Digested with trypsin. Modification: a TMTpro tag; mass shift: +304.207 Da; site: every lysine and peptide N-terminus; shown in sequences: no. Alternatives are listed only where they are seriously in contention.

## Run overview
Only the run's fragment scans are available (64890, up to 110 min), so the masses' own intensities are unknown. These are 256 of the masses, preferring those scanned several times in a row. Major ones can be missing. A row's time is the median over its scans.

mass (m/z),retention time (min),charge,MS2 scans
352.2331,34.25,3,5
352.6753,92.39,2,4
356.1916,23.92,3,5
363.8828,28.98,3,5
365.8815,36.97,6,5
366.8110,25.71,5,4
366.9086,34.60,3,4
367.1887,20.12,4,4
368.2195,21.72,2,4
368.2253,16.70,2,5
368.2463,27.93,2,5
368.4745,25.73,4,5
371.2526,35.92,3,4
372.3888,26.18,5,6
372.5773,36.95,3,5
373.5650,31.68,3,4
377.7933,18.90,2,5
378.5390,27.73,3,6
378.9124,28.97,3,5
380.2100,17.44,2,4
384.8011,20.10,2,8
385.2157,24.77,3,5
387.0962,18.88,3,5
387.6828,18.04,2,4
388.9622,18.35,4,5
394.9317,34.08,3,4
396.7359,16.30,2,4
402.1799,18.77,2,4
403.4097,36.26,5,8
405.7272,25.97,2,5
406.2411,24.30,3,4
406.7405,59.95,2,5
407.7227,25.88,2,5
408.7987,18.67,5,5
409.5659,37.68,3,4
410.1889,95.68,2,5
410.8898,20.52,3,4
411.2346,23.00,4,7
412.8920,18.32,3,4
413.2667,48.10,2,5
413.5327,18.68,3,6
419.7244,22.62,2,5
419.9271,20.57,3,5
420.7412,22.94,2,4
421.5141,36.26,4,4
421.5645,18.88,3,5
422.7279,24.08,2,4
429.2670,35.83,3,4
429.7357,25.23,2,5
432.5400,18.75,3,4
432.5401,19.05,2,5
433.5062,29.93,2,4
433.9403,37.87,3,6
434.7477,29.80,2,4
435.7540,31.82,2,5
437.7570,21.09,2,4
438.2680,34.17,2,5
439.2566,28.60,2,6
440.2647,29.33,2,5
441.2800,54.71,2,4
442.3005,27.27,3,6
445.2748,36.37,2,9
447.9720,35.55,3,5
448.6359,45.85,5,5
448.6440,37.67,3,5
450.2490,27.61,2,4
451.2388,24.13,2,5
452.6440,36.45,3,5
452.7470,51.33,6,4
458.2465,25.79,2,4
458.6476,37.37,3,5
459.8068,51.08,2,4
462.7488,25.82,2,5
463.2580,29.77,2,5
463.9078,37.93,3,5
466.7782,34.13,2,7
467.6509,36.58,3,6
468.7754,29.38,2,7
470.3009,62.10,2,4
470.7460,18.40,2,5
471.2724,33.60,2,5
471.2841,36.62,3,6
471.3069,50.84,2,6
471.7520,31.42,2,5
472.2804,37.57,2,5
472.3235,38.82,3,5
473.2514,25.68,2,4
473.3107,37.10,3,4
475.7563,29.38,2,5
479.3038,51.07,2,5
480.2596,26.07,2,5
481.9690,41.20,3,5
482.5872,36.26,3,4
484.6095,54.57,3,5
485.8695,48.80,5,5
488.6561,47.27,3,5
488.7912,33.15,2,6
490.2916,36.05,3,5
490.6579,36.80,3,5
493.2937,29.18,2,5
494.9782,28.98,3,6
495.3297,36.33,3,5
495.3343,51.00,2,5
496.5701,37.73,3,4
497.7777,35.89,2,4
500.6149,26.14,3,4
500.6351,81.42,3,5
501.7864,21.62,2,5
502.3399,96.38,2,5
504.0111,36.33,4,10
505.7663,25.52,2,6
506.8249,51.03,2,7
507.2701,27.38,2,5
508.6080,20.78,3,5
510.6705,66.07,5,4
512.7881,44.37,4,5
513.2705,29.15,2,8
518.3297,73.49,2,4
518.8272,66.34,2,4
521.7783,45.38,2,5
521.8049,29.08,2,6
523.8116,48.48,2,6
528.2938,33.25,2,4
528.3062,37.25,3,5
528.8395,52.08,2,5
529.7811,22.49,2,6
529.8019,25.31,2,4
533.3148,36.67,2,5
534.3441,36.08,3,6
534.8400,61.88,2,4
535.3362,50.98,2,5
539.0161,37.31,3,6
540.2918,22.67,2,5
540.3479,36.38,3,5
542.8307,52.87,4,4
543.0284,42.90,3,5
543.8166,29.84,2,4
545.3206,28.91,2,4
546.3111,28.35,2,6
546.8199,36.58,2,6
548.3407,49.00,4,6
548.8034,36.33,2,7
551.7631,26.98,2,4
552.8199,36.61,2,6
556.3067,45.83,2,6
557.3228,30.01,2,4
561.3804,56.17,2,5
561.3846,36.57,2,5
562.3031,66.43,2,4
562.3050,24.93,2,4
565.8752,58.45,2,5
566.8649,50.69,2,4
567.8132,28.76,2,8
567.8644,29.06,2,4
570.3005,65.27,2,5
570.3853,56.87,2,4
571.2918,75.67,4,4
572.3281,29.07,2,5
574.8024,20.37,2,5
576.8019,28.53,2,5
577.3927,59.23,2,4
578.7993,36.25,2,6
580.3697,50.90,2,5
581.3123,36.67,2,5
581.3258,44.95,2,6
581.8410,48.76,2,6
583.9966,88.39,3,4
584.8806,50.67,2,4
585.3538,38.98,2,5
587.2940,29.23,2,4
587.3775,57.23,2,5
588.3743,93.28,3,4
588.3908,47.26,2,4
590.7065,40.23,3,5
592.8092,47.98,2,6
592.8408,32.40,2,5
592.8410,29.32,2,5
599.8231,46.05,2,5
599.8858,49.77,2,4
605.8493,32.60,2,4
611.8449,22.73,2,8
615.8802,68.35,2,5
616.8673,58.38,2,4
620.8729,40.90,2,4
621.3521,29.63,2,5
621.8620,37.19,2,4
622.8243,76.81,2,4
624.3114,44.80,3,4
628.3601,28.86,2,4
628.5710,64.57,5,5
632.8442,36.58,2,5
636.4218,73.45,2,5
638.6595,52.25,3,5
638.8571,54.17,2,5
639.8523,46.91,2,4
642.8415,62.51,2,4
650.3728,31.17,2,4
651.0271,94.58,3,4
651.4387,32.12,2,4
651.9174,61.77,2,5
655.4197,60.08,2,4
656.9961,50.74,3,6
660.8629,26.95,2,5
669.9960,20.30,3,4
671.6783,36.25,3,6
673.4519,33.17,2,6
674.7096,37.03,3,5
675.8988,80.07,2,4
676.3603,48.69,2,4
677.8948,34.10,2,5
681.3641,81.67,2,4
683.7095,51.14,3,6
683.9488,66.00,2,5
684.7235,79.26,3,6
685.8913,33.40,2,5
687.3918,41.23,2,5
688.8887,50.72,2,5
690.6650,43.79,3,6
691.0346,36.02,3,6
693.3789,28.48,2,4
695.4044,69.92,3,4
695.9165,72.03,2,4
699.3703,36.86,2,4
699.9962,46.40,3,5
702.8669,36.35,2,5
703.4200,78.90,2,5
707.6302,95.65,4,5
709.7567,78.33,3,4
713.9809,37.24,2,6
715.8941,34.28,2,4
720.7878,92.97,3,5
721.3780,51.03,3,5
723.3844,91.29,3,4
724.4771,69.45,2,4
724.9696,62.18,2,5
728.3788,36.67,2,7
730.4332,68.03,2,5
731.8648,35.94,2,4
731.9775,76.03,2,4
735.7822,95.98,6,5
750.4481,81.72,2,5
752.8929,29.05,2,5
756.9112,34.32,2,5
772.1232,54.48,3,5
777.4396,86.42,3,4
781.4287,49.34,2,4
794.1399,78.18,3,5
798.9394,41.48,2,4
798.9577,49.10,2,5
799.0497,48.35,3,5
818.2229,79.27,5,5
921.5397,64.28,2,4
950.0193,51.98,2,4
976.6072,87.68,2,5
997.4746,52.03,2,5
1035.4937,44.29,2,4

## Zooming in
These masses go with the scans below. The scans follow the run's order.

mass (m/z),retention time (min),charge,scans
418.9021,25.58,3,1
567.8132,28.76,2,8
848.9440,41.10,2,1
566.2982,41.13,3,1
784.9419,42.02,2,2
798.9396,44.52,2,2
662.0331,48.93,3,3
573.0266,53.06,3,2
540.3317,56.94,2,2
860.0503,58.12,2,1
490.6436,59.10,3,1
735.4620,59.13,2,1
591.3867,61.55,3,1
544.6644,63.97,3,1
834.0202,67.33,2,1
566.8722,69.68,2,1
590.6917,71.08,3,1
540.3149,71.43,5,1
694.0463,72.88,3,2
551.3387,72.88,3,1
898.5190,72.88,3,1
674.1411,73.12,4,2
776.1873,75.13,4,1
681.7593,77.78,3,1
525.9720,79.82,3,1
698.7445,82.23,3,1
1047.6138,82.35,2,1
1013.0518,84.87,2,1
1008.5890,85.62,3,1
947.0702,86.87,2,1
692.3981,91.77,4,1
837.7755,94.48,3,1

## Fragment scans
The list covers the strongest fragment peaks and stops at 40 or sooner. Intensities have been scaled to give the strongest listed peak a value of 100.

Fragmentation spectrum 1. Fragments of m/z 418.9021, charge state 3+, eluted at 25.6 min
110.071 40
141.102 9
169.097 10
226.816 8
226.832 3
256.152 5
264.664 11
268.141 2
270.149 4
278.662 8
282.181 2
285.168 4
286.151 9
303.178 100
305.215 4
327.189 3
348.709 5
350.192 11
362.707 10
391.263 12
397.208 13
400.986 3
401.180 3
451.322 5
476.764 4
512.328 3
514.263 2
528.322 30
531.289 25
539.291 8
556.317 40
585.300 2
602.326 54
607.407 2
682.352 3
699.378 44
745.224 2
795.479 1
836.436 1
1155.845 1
Ions assigned: [(303.178, "y2 +QR"), (531.289, "y4 +ID"), (602.326, "y5 +A"), (699.378, "y6 +P"), (350.192, "y6 2+"), (836.436, "y7 +H"), (556.317, "b2 +NH"), (278.662, "b2 2+"), (327.189, "b3 2+ +P"), (362.707, "b4 2+ +A"), (476.764, "b6 2+ +ID"), (285.168, "y2-H2O"), (286.151, "y2-NH3"), (401.180, "y3-NH3"), (514.263, "y4-NH3"), (585.300, "y5-NH3"), (682.352, "y6-NH3"), (539.291, "b2-NH3"), (270.149, "b2-NH3 2+"), (391.263, "a1"), (528.322, "a2"), (141.102, "internal PA-CO"), (169.097, "internal PA"), (282.181, "internal PAI"), (397.208, "internal PAID"), (110.071, "immonium H"), (305.215, "cleaved tag")]
ID: NHPAIDQR
P(correct): 0.98
Also possible: n/a

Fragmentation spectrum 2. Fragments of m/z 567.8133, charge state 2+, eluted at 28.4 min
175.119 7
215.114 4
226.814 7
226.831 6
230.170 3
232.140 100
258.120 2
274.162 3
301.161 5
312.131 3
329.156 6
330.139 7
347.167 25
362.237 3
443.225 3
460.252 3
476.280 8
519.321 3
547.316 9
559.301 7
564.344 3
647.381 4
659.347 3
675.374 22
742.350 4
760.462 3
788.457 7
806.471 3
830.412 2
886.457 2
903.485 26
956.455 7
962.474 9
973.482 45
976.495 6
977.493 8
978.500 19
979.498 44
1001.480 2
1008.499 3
Ions assigned: [(175.119, "y1 +R"), (232.140, "y2 +G"), (347.167, "y3 +N[Deamidated]"), (460.252, "y4 +L"), (659.347, "y6 +AQ"), (362.237, "b1 +G"), (476.280, "b2 +N"), (547.316, "b3 +A"), (675.374, "b4 +Q"), (788.457, "b5 +L"), (903.485, "b6 +N[Deamidated]"), (215.114, "y2-NH3"), (329.156, "y3-H2O"), (330.139, "y3-NH3"), (443.225, "y4-NH3"), (886.457, "b6-NH3"), (519.321, "a3"), (647.381, "a4"), (760.462, "a5"), (559.301, "precursor-NH3 2+")]
ID: GNAQLN[Deamidated]GR
P(correct): 0.99
Also possible: n/a

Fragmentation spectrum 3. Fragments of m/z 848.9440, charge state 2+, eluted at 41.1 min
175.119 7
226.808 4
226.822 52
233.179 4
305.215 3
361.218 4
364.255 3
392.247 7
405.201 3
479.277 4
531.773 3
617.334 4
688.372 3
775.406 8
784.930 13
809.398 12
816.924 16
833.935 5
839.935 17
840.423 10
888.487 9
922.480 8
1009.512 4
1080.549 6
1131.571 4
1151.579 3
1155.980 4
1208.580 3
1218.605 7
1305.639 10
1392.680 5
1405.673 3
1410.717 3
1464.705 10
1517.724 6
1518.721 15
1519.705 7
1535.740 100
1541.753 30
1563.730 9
Ions assigned: [(175.119, "y1 +R"), (361.218, "y3 +SV"), (617.334, "y6 +AGQ"), (688.372, "y7 +A"), (775.406, "y8 +S"), (888.487, "y9 +L"), (1131.571, "y11 +NE"), (1218.605, "y12 +S"), (1305.639, "y13 +S"), (392.247, "b1 +S"), (479.277, "b2 +S"), (809.398, "b5 +SNE"), (922.480, "b6 +L"), (1009.512, "b7 +S"), (1080.549, "b8 +A"), (1151.579, "b9 +A"), (1405.673, "b12-H2O"), (364.255, "a1"), (839.935, "precursor-H2O 2+"), (840.423, "precursor-NH3 2+"), (305.215, "cleaved tag")]
ID: SSSNELSAAGQSVR
P(correct): 0.99
Also possible: n/a

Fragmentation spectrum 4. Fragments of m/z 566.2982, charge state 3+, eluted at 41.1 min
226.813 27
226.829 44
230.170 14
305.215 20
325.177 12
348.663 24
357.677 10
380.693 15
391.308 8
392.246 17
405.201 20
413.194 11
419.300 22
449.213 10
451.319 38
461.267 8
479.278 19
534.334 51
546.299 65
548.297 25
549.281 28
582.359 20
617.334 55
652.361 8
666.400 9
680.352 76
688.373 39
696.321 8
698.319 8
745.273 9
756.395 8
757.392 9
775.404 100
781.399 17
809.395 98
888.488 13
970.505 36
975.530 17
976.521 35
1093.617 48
The same neutral mass as scan 3, in a different charge state and at about the same time. Recurring here: that scan's b1, b2, b5, y6, y7, y8 and y9.
Ions assigned: [(546.299, "y5"), (617.334, "y6 +A"), (688.373, "y7 +A"), (775.404, "y8 +S"), (888.488, "y9 +L"), (392.246, "b1 +S"), (479.278, "b2 +S"), (680.352, "b4 +SN"), (809.395, "b5 +E"), (757.392, "y8-H2O"), (461.267, "b2-H2O"), (548.297, "b3-H2O"), (652.361, "a4"), (781.399, "a5"), (305.215, "cleaved tag")]
ID: SSSNELSAAGQSVR
P(correct): 0.99
Also possible: n/a

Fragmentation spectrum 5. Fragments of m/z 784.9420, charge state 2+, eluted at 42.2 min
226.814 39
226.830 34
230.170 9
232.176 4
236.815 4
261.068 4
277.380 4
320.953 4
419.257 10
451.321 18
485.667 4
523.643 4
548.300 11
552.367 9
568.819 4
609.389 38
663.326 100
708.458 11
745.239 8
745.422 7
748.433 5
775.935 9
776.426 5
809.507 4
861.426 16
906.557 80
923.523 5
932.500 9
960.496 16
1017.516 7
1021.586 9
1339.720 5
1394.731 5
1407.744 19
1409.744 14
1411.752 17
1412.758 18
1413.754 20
Ions assigned: [(451.321, "y1 +K"), (552.367, "y2 +T"), (609.389, "y3 +G"), (708.458, "y4 +V"), (809.507, "y5 +T"), (906.557, "y6 +P"), (1021.586, "y7 +D"), (419.257, "b1 +N"), (548.300, "b2 +E"), (663.326, "b3 +D"), (861.426, "b5 +PT"), (960.496, "b6 +V"), (1017.516, "b7 +G"), (932.500, "a6"), (775.935, "precursor-H2O 2+"), (776.426, "precursor-NH3 2+")]
ID: NEDPTVGTK
P(correct): 0.99
Also possible: n/a

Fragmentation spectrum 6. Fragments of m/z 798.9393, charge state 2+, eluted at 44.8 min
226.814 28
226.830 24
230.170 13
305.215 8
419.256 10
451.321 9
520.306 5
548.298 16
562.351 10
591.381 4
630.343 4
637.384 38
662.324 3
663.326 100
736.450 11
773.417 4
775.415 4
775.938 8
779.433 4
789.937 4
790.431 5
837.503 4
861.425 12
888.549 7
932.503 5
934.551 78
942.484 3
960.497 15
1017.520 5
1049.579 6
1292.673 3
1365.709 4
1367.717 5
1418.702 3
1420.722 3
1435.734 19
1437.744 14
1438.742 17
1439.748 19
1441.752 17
Compared with scan 5, the neutral mass is about 27.99 Da heavier. Shared peaks include that scan's b1, b2, b3, b5, b6, b7 and y1. Shifted by that mass: scan 5's y3 to 637.384, y4 to 736.450, y5 to 837.503, y6 to 934.551, y7 to 1049.579.
Ions assigned: [(451.321, "y1 +K"), (637.384, "y3 +GT[Formyl]"), (736.450, "y4 +V"), (837.503, "y5 +T"), (934.551, "y6 +P"), (1049.579, "y7 +D"), (419.256, "b1 +N"), (548.298, "b2 +E"), (663.326, "b3 +D"), (861.425, "b5 +PT"), (960.497, "b6 +V"), (1017.520, "b7 +G"), (562.351, "y2-H2O"), (942.484, "b6-H2O"), (520.306, "a2"), (932.503, "a6"), (789.937, "precursor-H2O 2+"), (790.431, "precursor-NH3 2+"), (305.215, "cleaved tag")]
ID: NEDPTVGT[Formyl]K
P(correct): 0.90
Also possible: n/a

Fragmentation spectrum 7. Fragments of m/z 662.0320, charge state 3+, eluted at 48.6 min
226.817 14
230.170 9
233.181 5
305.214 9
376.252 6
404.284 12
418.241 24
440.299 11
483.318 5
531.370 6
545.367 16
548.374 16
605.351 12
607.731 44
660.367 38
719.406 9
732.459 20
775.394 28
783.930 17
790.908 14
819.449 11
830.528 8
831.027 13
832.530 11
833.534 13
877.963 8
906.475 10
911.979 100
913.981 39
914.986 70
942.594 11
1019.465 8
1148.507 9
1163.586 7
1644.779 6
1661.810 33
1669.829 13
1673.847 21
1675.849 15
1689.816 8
Ions assigned: [(418.241, "y4"), (660.367, "y6 +IE"), (775.394, "y7 +D"), (1019.465, "y9 +ED"), (1148.507, "y10 +E"), (790.908, "y11 2+ +K"), (404.284, "b1 +V"), (483.318, "b3 2+ +KE"), (605.351, "b5 2+ +ED"), (719.406, "b7 2+ +DI"), (783.930, "b8 2+ +E"), (819.449, "b9 2+ +A"), (305.214, "cleaved tag")]
ID: VKEEDDIEAATR
P(correct): 0.99
Also possible: n/a

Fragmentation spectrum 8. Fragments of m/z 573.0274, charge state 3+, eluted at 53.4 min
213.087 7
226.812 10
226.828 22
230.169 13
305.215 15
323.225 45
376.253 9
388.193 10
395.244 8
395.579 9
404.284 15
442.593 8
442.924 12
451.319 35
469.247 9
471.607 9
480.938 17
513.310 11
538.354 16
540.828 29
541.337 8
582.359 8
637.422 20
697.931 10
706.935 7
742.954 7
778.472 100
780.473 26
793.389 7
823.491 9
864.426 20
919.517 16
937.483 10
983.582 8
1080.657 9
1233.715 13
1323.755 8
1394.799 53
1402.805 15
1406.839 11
Ions assigned: [(451.319, "y1 +K"), (538.354, "y2 +S"), (637.422, "y3 +V"), (1080.657, "b4"), (540.828, "b4 2+"), (305.215, "cleaved tag")]
ID: LDKDVSK
P(correct): 0.50
Also possible: something else (prob. 0.50)

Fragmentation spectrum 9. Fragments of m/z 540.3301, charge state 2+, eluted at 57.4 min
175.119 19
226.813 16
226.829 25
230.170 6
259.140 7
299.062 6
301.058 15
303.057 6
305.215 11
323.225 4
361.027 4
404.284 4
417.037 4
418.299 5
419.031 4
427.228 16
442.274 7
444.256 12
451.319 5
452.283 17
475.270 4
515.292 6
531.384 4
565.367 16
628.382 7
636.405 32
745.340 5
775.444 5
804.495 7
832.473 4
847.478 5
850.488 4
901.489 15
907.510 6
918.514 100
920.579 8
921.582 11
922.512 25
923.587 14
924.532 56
Ions assigned: [(175.119, "y1 +R"), (444.256, "y4 +PAT"), (515.292, "y5 +A"), (628.382, "y6 +L"), (452.283, "b1 +F"), (565.367, "b2 +L"), (636.405, "b3 +A"), (804.495, "b5 +PA"), (259.140, "y2-NH3"), (427.228, "y4-NH3"), (305.215, "cleaved tag")]
ID: FLAPATR
P(correct): 0.99
Also possible: n/a

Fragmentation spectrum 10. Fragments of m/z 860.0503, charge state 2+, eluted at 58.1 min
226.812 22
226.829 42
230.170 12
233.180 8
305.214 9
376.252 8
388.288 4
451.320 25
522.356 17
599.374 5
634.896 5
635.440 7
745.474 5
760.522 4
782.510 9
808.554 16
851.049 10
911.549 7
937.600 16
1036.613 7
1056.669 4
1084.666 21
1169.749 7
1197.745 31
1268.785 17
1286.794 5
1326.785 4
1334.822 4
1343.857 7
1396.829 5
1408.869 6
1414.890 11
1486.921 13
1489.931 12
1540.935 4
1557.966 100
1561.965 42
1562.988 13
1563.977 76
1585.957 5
Ions assigned: [(451.320, "y1 +K"), (522.356, "y2 +A"), (635.440, "y3 +I"), (782.510, "y4 +F"), (911.549, "y5 +E"), (1343.857, "y6 +K"), (376.252, "b1 +A"), (808.554, "b2 +K"), (937.600, "b3 +E"), (1084.666, "b4 +F"), (1197.745, "b5 +I"), (599.374, "b5 2+"), (1268.785, "b6 +A"), (634.896, "b6 2+"), (1056.669, "a4"), (1169.749, "a5"), (851.049, "precursor-H2O 2+"), (305.214, "cleaved tag")]
ID: AKEFIAK
P(correct): 0.99
Also possible: n/a

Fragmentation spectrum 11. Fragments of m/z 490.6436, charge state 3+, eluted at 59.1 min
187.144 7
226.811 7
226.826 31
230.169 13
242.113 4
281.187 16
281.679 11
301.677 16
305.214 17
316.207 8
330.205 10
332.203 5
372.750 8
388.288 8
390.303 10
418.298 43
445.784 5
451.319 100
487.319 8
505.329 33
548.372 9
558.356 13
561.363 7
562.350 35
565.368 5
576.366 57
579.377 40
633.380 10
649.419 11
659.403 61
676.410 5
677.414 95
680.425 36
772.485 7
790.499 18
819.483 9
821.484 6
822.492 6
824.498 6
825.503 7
Ions assigned: [(451.319, "y1 +K"), (579.377, "y2 +Q"), (680.425, "y3 +T"), (418.298, "b1 +I"), (505.329, "b2 +S"), (576.366, "b3 +A"), (677.414, "b4 +T"), (790.499, "b5 +L"), (561.363, "y2-H2O"), (562.350, "y2-NH3"), (281.679, "y2-NH3 2+"), (332.203, "y3-NH3 2+"), (487.319, "b2-H2O"), (558.356, "b3-H2O"), (659.403, "b4-H2O"), (772.485, "b5-H2O"), (390.303, "a1"), (548.372, "a3"), (649.419, "a4"), (305.214, "cleaved tag")]
ID: ISATLTQK
P(correct): 0.99
Also possible: n/a

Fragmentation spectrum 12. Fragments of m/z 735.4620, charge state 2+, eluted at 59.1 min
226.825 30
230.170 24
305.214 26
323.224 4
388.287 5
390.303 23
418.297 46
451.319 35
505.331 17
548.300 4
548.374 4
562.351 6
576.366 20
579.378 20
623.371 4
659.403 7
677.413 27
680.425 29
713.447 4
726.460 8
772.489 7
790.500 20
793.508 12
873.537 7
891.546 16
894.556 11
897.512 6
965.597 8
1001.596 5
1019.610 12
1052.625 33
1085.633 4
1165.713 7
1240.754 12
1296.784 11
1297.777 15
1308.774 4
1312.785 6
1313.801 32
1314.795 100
Same neutral mass as scan 11, in a different charge state and at about the same time. The peaks in common include that scan's b1, b2, b3, b4, b5, y1, y2 and y3.
Ions assigned: [(451.319, "y1 +K"), (579.378, "y2 +Q"), (680.425, "y3 +T"), (793.508, "y4 +L"), (894.556, "y5 +T"), (965.597, "y6 +A"), (1052.625, "y7 +S"), (418.297, "b1 +I"), (505.331, "b2 +S"), (576.366, "b3 +A"), (677.413, "b4 +T"), (790.500, "b5 +L"), (891.546, "b6 +T"), (1019.610, "b7 +Q"), (562.351, "y2-NH3"), (659.403, "b4-H2O"), (772.489, "b5-H2O"), (873.537, "b6-H2O"), (1001.596, "b7-H2O"), (390.303, "a1"), (548.374, "a3"), (726.460, "precursor-H2O 2+"), (305.214, "cleaved tag")]
ID: ISATLTQK
P(correct): 0.99
Also possible: n/a

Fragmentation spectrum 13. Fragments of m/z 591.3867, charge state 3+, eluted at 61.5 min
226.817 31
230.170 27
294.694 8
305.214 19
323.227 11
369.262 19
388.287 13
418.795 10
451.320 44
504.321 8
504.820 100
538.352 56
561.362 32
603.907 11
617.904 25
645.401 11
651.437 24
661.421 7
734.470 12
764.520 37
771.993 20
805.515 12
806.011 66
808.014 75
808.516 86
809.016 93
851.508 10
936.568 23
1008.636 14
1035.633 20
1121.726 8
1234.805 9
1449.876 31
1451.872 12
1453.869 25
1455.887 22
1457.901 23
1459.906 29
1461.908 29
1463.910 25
Ions assigned: [(451.320, "y1 +K"), (538.352, "y2 +S"), (651.437, "y3 +I"), (764.520, "y4 +L"), (936.568, "y6 +GD"), (1035.633, "y7 +V"), (369.262, "b1 2+ +K"), (418.795, "b2 2+ +V"), (1008.636, "b4 +GD"), (504.820, "b4 2+"), (1121.726, "b5 +L"), (561.362, "b5 2+"), (1234.805, "b6 +I"), (617.904, "b6 2+"), (661.421, "b7 2+ +S"), (305.214, "cleaved tag")]
ID: KVGDLISK
P(correct): 0.99
Also possible: n/a

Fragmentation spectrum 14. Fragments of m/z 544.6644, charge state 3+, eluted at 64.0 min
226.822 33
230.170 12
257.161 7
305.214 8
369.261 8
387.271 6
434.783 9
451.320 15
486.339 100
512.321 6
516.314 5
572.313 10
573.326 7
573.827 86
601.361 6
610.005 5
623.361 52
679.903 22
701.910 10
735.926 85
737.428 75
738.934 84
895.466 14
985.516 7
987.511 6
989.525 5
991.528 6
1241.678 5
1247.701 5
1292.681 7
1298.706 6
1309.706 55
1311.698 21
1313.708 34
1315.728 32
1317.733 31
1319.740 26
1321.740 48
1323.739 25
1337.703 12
Ions assigned: [(387.271, "y3 +LVR"), (486.339, "y4 +V"), (601.361, "y5 +D"), (895.466, "y7 +MY"), (369.261, "b1 2+ +K"), (434.783, "b2 2+ +M"), (516.314, "b3 2+ +Y"), (573.827, "b4 2+ +D"), (623.361, "b5 2+ +V"), (679.903, "b6 2+ +L"), (257.161, "y2-NH3"), (305.214, "cleaved tag")]
ID: KMYDVLVR
P(correct): 0.99
Also possible: n/a

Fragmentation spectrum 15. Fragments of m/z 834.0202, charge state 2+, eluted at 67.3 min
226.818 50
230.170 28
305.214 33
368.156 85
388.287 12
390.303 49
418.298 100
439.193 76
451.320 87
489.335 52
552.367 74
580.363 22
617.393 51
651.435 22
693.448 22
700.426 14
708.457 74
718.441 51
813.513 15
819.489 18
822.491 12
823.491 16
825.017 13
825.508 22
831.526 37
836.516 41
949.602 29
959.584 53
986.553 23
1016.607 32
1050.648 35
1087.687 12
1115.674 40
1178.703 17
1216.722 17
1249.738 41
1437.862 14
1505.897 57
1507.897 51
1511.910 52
Ions assigned: [(451.320, "y1 +K"), (552.367, "y2 +T"), (651.435, "y3 +V"), (708.457, "y4 +G"), (836.516, "y5 +Q"), (949.602, "y6 +L"), (1050.648, "y7 +T"), (1178.703, "y8 +Q"), (1249.738, "y9 +A"), (418.298, "b1 +I"), (489.335, "b2 +A"), (617.393, "b3 +Q"), (718.441, "b4 +T"), (831.526, "b5 +L"), (959.584, "b6 +Q"), (1016.607, "b7 +G"), (1115.674, "b8 +V"), (1216.722, "b9 +T"), (819.489, "y5-NH3"), (700.426, "b4-H2O"), (813.513, "b5-H2O"), (390.303, "a1"), (825.017, "precursor-H2O 2+"), (825.508, "precursor-NH3 2+"), (305.214, "cleaved tag")]
ID: IAQTLQGVTK
P(correct): 0.60
Also possible: LAQTLQGVTK (prob. 0.35)
I/L variants: identical fragment masses.

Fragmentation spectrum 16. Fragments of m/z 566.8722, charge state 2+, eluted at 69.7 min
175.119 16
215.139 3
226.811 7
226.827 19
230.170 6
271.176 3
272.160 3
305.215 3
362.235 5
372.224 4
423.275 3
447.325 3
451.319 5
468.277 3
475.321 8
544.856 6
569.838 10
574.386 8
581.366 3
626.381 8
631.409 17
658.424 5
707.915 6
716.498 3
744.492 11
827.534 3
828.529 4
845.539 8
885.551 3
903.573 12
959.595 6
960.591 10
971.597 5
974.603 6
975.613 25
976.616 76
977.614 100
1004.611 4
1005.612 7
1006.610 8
Ions assigned: [(175.119, "y1 +R"), (658.424, "y6"), (362.235, "b1 +G"), (475.321, "b2 +I"), (574.386, "b3 +V"), (631.409, "b4 +G"), (744.492, "b5 +I"), (845.539, "b6 +T"), (271.176, "y2-NH3"), (372.224, "y3-NH3"), (827.534, "b6-H2O"), (447.325, "a2"), (716.498, "a5"), (272.160, "internal GIT"), (305.215, "cleaved tag")]
ID: GIVGITLR
P(correct): 0.99
Also possible: n/a

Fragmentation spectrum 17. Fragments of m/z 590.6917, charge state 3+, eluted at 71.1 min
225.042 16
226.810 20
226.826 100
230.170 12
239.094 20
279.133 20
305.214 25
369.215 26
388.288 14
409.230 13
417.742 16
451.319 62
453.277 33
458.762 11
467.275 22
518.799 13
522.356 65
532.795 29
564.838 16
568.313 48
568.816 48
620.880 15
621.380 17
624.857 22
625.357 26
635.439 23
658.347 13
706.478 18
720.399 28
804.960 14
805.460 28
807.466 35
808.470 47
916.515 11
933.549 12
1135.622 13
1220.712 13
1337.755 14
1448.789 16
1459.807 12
Ions assigned: [(451.319, "y1 +K"), (522.356, "y2 +A"), (635.439, "y3 +L"), (706.478, "y4 +A"), (369.215, "b3 2+ +RFE"), (417.742, "b4 2+ +P"), (933.549, "b5 +V"), (467.275, "b5 2+"), (532.795, "b6 2+ +M"), (1135.622, "b7 +A"), (568.313, "b7 2+"), (624.857, "b8 2+ +L"), (720.399, "b3-NH3"), (409.230, "b4-NH3 2+"), (916.515, "b5-NH3"), (458.762, "b5-NH3 2+"), (305.214, "cleaved tag"), (568.816, "b7 2+ M+1"), (625.357, "b8 2+ M+1")]
ID: RFEPVMALAK
P(correct): 0.99
Also possible: n/a

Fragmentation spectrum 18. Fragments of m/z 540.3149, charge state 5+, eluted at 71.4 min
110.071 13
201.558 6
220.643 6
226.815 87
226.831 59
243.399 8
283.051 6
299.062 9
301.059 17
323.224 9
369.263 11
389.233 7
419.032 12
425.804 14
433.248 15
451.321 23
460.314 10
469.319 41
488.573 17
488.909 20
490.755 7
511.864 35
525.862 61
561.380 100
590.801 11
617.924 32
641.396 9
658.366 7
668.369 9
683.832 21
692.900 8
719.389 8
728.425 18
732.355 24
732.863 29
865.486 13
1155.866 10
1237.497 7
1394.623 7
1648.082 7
Ions assigned: [(451.321, "y1 +K"), (641.396, "y2 +W[Trp->Kynurenin]"), (728.425, "y3 +S"), (865.486, "y4 +H"), (433.248, "y4 2+"), (490.755, "y5 2+ +D"), (590.801, "y7 2+ +AE"), (683.832, "y9 2+ +GE"), (732.355, "y10 2+ +P"), (488.573, "y10 3+"), (369.263, "b1 2+ +K"), (425.804, "b2 2+ +I"), (469.319, "b3 2+ +S"), (525.862, "b4 2+ +L"), (561.380, "b5 2+ +A"), (617.924, "b6 2+ +L"), (460.314, "b3-H2O 2+"), (110.071, "immonium H"), (488.909, "y10 3+ M+1"), (732.863, "y10 2+ M+1")]
ID: KISLALPGEAEDHSW[Trp->Kynurenin]K
P(correct): 0.90
Also possible: n/a

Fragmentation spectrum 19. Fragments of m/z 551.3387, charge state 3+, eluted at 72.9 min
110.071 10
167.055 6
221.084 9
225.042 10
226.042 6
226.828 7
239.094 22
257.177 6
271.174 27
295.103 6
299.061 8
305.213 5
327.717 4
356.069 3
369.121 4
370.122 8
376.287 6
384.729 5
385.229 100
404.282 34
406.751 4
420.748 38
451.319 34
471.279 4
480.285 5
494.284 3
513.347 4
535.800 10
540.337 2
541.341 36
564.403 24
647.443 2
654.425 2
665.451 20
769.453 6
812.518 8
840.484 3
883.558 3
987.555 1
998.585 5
Ions assigned: [(451.319, "y1 +K"), (564.403, "y2 +L"), (665.451, "y3 +T"), (812.518, "y4 +F"), (883.558, "y5 +A"), (998.585, "y6 +D"), (404.282, "b1 +V"), (541.341, "b2 +H"), (271.174, "b2 2+"), (654.425, "b3 +I"), (327.717, "b3 2+"), (769.453, "b4 +D"), (385.229, "b4 2+"), (840.484, "b5 +A"), (420.748, "b5 2+"), (987.555, "b6 +F"), (494.284, "b6 2+"), (647.443, "y3-H2O"), (535.800, "b7-H2O 2+"), (376.287, "a1"), (513.347, "a2"), (110.071, "immonium H"), (305.213, "cleaved tag")]
ID: VHIDAFTLK
P(correct): 0.99
Also possible: n/a

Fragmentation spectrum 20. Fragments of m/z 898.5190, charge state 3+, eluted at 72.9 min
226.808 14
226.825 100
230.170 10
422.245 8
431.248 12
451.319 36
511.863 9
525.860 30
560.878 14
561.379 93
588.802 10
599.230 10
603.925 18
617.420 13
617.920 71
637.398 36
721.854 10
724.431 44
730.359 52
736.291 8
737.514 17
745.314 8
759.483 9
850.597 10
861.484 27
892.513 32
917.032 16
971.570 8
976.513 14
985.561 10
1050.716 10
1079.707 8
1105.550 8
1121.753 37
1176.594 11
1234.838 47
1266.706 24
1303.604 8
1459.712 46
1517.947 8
Relative to scan 18, this peptide measures about 4.00 Da lighter. Recurring here: scan 18's b4 2+, b5 2+, b6 2+ and y1. Moved by the same mass, divided by the ion's charge: scan 18's y2 to 637.398, y3 to 724.431, y4 to 861.484, y4 2+ to 431.248, y7 2+ to 588.802.
Ions assigned: [(451.319, "y1 +K"), (637.398, "y2 +W"), (724.431, "y3 +S"), (861.484, "y4 +H"), (431.248, "y4 2+"), (976.513, "y5 +D"), (1105.550, "y6 +E"), (1176.594, "y7 +A"), (588.802, "y7 2+"), (1459.712, "y10 +PGE"), (730.359, "y10 2+"), (737.514, "b1 +K"), (850.597, "b2 +I"), (1050.716, "b4 +SL"), (525.860, "b4 2+"), (1121.753, "b5 +A"), (561.379, "b5 2+"), (1234.838, "b6 +L"), (617.920, "b6 2+"), (1517.947, "b9 +PGE"), (759.483, "b9 2+"), (917.032, "b12 2+ +AED"), (985.561, "b13 2+ +H"), (422.245, "y4-H2O 2+"), (892.513, "precursor-H2O 3+"), (599.230, "internal PGEAED")]
ID: KISLALPGEAEDHSWK
P(correct): 0.99
Also possible: n/a

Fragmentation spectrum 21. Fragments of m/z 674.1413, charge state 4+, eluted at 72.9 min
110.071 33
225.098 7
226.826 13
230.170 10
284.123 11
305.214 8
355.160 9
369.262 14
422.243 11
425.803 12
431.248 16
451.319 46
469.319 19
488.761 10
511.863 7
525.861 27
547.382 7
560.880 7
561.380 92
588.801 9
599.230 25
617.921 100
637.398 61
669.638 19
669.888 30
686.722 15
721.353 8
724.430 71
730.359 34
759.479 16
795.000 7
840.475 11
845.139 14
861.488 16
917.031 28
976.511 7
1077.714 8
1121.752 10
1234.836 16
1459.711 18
The same neutral mass as scan 20, in a different charge state and at about the same time. The peaks in common include scan 20's y2, y3, y4, y4 2+, y5, y7 2+, y10 and y10 2+.
Ions assigned: [(451.319, "y1 +K"), (637.398, "y2 +W"), (724.430, "y3 +S"), (861.488, "y4 +H"), (431.248, "y4 2+"), (976.511, "y5 +D"), (488.761, "y5 2+"), (588.801, "y7 2+ +AE"), (1459.711, "y10 +PGE"), (730.359, "y10 2+"), (369.262, "b1 2+ +K"), (425.803, "b2 2+ +I"), (469.319, "b3 2+ +S"), (525.861, "b4 2+ +L"), (1121.752, "b5 +A"), (561.380, "b5 2+"), (1234.836, "b6 +L"), (617.921, "b6 2+"), (759.479, "b9 2+ +PGE"), (795.000, "b10 2+ +A"), (917.031, "b12 2+ +ED"), (422.243, "y4-H2O 2+"), (721.353, "y10-H2O 2+"), (669.638, "precursor-H2O 4+"), (669.888, "precursor-NH3 4+"), (225.098, "internal HS"), (284.123, "internal PGE"), (355.160, "internal PGEA"), (599.230, "internal PGEAED"), (110.071, "immonium H"), (305.214, "cleaved tag")]
ID: KISLALPGEAEDHSWK
P(correct): 0.99
Also possible: n/a

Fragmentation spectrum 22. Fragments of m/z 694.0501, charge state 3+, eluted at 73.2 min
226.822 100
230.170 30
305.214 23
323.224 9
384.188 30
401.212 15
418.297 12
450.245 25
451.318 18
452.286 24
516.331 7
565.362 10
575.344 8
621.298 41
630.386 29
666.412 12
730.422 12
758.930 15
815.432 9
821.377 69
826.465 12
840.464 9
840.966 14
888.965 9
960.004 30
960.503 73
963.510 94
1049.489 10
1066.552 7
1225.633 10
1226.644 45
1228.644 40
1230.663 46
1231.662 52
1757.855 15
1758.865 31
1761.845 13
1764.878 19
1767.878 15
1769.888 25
Ions assigned: [(401.212, "y3 +PER"), (621.298, "y5 +GY"), (821.377, "y7 +AE"), (1049.489, "y9 +LD"), (452.286, "b1 +F"), (516.331, "b3 2+ +FK"), (630.386, "b5 2+ +LD"), (730.422, "b7 2+ +AE"), (758.930, "b8 2+ +G"), (840.464, "b9 2+ +Y"), (384.188, "y3-NH3"), (305.214, "cleaved tag"), (840.966, "b9 2+ M+1")]
ID: FFKLDAEGYPER
P(correct): 0.99
Also possible: n/a

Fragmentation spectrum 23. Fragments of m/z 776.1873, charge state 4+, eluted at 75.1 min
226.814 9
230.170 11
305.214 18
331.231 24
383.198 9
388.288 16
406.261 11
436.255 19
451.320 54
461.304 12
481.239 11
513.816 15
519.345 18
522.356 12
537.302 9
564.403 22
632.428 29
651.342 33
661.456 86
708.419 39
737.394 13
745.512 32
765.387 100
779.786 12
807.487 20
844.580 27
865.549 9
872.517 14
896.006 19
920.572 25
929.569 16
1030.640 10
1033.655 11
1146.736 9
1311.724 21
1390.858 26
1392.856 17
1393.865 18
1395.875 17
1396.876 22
Ions assigned: [(451.320, "y1 +K"), (564.403, "y2 +L"), (661.456, "y3 +P"), (331.231, "y3 2+"), (865.549, "y5 +GF"), (1311.724, "y9"), (872.517, "y10 2+ +K"), (779.786, "y16 3+"), (436.255, "b1 +M"), (537.302, "b2 +T"), (651.342, "b3 +N"), (765.387, "b4 +N"), (896.006, "b11 2+"), (737.394, "a4"), (481.239, "internal PPSAQ"), (929.569, "internal PSAQIK"), (305.214, "cleaved tag")]
ID: MTNNPPSAQIKPGEYGFPLK
P(correct): 0.99
Also possible: n/a
Apparently also in the isolation window: TLILVGEAK, 2+, precursor 776.50. Ions: b2 519.345, y2 522.356, b3 632.428, y4 708.419, b4 745.512, y5 807.487, b5 844.580, y6 920.572, b7 1030.640, y7 1033.655, y8 1146.736

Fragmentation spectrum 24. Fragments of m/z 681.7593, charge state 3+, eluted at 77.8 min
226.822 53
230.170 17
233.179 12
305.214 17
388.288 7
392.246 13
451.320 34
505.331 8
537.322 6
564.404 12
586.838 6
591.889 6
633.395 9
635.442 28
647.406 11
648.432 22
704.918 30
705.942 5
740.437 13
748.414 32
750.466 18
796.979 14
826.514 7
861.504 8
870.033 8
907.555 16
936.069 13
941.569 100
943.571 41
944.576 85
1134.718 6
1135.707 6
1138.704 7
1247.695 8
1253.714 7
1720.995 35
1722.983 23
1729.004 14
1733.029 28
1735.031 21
Ions assigned: [(451.320, "y1 +K"), (564.404, "y2 +L"), (635.442, "y3 +A"), (750.466, "y4 +D"), (591.889, "y5 2+ +K"), (648.432, "y6 2+ +L"), (705.942, "y7 2+ +D"), (826.514, "y9 2+ +LQ"), (392.246, "b1 +S"), (505.331, "b2 +L"), (633.395, "b3 +Q"), (748.414, "b4 +D"), (861.504, "b5 +L"), (647.406, "b6 2+ +K"), (704.918, "b7 2+ +D"), (740.437, "b8 2+ +A"), (796.979, "b9 2+ +L"), (305.214, "cleaved tag")]
ID: SLQDLKDALK
P(correct): 0.99
Also possible: n/a

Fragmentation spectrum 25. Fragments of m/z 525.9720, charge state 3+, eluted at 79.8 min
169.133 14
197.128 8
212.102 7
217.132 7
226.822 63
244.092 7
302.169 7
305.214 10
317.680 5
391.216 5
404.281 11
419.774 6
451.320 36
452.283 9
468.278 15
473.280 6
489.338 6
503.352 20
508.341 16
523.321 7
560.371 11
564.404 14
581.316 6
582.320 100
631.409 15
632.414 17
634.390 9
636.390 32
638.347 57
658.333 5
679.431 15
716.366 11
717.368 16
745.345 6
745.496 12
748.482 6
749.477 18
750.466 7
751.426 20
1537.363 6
Ions assigned: [(451.320, "y1 +K"), (564.404, "y2 +L"), (679.431, "y3 +D"), (750.466, "y4 +A"), (468.278, "b1 +Y"), (582.320, "b2 +N"), (305.214, "cleaved tag")]
ID: YNPFADLK
P(correct): 0.99
Also possible: n/a
Apparently also in the isolation window: LAAALIGADGQIR, 3+, precursor 524.98. Ions: y4 473.280, b2 489.338, b3 560.371, b4 631.409, y7 716.366

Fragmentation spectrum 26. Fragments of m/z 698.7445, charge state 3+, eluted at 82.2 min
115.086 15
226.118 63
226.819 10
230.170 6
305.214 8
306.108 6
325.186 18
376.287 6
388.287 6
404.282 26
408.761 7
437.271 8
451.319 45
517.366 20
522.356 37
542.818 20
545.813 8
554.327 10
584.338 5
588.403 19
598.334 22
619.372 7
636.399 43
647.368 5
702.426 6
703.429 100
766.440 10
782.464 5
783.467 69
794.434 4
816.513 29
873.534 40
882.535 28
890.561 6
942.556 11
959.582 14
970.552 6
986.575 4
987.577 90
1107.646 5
Ions assigned: [(451.319, "y1 +K"), (522.356, "y2 +A"), (636.399, "y3 +N"), (783.467, "y4 +F"), (882.535, "y5 +V"), (1107.646, "y7 +PQ"), (554.327, "y7 2+"), (404.282, "b1 +V"), (517.366, "b2 +L"), (588.403, "b3 +A"), (703.429, "b4 +D"), (816.513, "b5 +I"), (873.534, "b6 +G"), (987.577, "b7 +N"), (619.372, "y3-NH3"), (766.440, "y4-NH3"), (545.813, "y7-NH3 2+"), (970.552, "b7-NH3"), (376.287, "a1"), (959.582, "a7"), (226.118, "internal PQ"), (325.186, "internal PQV"), (305.214, "cleaved tag")]
ID: VLADIGNPQVFNAK
P(correct): 0.99
Also possible: n/a

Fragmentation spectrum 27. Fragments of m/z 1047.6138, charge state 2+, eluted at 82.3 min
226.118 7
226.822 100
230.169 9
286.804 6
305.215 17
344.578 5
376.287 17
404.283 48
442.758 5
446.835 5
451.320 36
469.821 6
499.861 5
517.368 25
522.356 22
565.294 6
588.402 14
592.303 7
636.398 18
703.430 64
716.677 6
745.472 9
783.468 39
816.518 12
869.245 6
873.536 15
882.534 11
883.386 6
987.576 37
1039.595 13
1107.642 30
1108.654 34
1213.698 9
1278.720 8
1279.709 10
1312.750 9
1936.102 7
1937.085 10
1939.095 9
The same neutral mass as scan 26, at another charge and at about the same time. Recurring here: that scan's b6, b7, y1, y2, y3, y4, y5 and y7.
Ions assigned: [(451.320, "y1 +K"), (522.356, "y2 +A"), (636.398, "y3 +N"), (783.468, "y4 +F"), (882.534, "y5 +V"), (1107.642, "y7 +PQ"), (1278.720, "y9 +GN"), (404.283, "b1 +V"), (517.368, "b2 +L"), (588.402, "b3 +A"), (703.430, "b4 +D"), (816.518, "b5 +I"), (873.536, "b6 +G"), (987.576, "b7 +N"), (376.287, "a1"), (226.118, "internal PQ"), (305.215, "cleaved tag"), (1108.654, "y7 M+1")]
ID: VLADIGNPQVFNAK
P(correct): 0.99
Also possible: n/a

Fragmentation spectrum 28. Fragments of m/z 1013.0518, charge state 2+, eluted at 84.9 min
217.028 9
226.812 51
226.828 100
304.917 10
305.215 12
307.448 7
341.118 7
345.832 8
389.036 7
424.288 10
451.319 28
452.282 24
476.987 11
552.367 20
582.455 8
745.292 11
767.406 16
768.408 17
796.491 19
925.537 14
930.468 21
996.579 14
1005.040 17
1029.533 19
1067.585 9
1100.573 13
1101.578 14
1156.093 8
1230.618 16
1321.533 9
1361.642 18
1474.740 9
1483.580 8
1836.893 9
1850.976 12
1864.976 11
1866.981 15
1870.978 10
Ions assigned: [(451.319, "y1 +K"), (552.367, "y2 +T"), (796.491, "y4 +ML"), (925.537, "y5 +E"), (996.579, "y6 +A"), (452.282, "b1 +F"), (767.406, "b4 +SNN"), (930.468, "b5 +Y"), (1029.533, "b6 +V"), (1100.573, "b7 +A"), (424.288, "a1"), (305.215, "cleaved tag"), (1101.578, "b7 M+1")]
ID: FSNNYVAEMLTK
P(correct): 0.99
Also possible: n/a

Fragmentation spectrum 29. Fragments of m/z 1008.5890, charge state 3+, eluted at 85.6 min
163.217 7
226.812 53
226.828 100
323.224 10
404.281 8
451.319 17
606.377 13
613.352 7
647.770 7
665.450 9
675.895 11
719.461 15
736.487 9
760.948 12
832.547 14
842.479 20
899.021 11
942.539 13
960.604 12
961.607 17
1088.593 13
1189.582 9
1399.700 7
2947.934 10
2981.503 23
Ions assigned: [(451.319, "y1 +K"), (665.450, "y3 +TI"), (736.487, "y4 +A"), (675.895, "b6 2+"), (760.948, "b8 2+ +VA"), (842.479, "b9 2+ +Y"), (899.021, "b10 2+ +L"), (942.539, "b11 2+ +S"), (719.461, "y4-NH3"), (832.547, "y5-NH3"), (960.604, "y6-NH3")]
ID: LEQNKEVAYLSYQLATIK
P(correct): 0.90
Also possible: n/a

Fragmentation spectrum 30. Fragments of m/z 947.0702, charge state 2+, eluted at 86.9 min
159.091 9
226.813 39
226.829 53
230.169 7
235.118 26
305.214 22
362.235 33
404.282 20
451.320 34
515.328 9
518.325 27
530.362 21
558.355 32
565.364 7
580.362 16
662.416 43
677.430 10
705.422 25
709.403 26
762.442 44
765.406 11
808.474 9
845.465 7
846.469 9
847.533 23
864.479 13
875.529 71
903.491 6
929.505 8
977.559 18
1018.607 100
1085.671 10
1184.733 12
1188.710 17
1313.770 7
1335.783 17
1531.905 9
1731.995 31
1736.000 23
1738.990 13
Ions assigned: [(451.320, "y1 +K"), (580.362, "y2 +E"), (709.403, "y3 +E"), (808.474, "y4 +V"), (1018.607, "y6 +PL"), (1188.710, "y8 +GL"), (1335.783, "y9 +F"), (1531.905, "y11 +PV"), (362.235, "b1 +G"), (558.355, "b3 +PV"), (705.422, "b4 +F"), (762.442, "b5 +G"), (875.529, "b6 +L"), (1085.671, "b8 +PL"), (1184.733, "b9 +V"), (1313.770, "b10 +E"), (530.362, "a3"), (677.430, "a4"), (847.533, "a6"), (305.214, "cleaved tag")]
ID: GPVFGLPLVEEK
P(correct): 0.99
Also possible: n/a

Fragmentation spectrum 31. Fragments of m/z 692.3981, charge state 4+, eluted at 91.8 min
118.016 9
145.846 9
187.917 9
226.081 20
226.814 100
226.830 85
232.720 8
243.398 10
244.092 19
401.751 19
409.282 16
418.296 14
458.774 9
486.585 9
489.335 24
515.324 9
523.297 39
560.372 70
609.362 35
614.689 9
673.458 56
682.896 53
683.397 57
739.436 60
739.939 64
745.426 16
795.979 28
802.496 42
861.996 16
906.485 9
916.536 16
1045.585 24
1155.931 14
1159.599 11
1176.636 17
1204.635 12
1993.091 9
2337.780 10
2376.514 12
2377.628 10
Ions assigned: [(409.282, "y4 2+"), (515.324, "y6 2+ +PD"), (609.362, "y8 2+ +TS"), (682.896, "y9 2+ +F"), (739.436, "y10 2+ +I"), (795.979, "y11 2+ +I"), (418.296, "b1 +L"), (489.335, "b2 +A"), (560.372, "b3 +A"), (673.458, "b4 +L"), (802.496, "b5 +E"), (916.536, "b6 +N"), (1045.585, "b7 +E"), (1176.636, "b8 +M"), (1159.599, "b8-NH3"), (226.081, "internal EN-H2O"), (244.092, "internal EN"), (683.397, "y9 2+ M+1"), (739.939, "y10 2+ M+1")]
ID: LAALENEMIIFTSPDLKPR
P(correct): 0.99
Also possible: n/a

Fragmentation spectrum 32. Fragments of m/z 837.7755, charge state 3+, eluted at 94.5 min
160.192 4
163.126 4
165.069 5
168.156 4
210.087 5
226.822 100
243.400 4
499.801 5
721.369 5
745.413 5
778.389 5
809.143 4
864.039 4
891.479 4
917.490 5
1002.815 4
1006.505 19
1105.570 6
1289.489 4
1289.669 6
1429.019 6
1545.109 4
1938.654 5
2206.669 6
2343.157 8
Ions assigned: [(917.490, "y9"), (721.369, "b4"), (778.389, "b5 +G"), (891.479, "b6 +I"), (1006.505, "b7 +D"), (1105.570, "b8 +V"), (1289.669, "b10 +IA")]
ID: EGETGIDVIAYAAHIAAQLGAH
P(correct): 0.90
Also possible: n/a

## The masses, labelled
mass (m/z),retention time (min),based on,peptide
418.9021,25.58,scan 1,NHPAIDQR
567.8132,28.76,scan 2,GNAQLN[Deamidated]GR
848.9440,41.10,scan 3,SSSNELSAAGQSVR
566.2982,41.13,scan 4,SSSNELSAAGQSVR
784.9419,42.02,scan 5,NEDPTVGTK
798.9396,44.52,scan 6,NEDPTVGT[Formyl]K
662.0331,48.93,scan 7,VKEEDDIEAATR
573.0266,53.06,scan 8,LDKDVSK (only a guess)
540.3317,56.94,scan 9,FLAPATR
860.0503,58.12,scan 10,AKEFIAK
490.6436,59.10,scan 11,ISATLTQK
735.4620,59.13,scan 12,ISATLTQK
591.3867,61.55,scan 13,KVGDLISK
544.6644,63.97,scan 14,KMYDVLVR
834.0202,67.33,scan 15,IAQTLQGVTK (I or L uncertain)
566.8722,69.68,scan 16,GIVGITLR
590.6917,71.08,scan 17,RFEPVMALAK
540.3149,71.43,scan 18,KISLALPGEAEDHSW[Trp->Kynurenin]K
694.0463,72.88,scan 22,FFKLDAEGYPER
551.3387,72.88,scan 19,VHIDAFTLK
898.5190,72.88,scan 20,KISLALPGEAEDHSWK
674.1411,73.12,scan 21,KISLALPGEAEDHSWK
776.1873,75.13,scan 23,MTNNPPSAQIKPGEYGFPLK
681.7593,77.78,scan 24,SLQDLKDALK
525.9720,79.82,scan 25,YNPFADLK
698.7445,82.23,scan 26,VLADIGNPQVFNAK
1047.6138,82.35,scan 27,VLADIGNPQVFNAK
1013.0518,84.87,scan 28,FSNNYVAEMLTK
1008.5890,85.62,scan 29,LEQNKEVAYLSYQLATIK
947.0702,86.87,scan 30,GPVFGLPLVEEK
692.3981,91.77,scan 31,LAALENEMIIFTSPDLKPR
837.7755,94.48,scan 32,EGETGIDVIAYAAHIAAQLGAH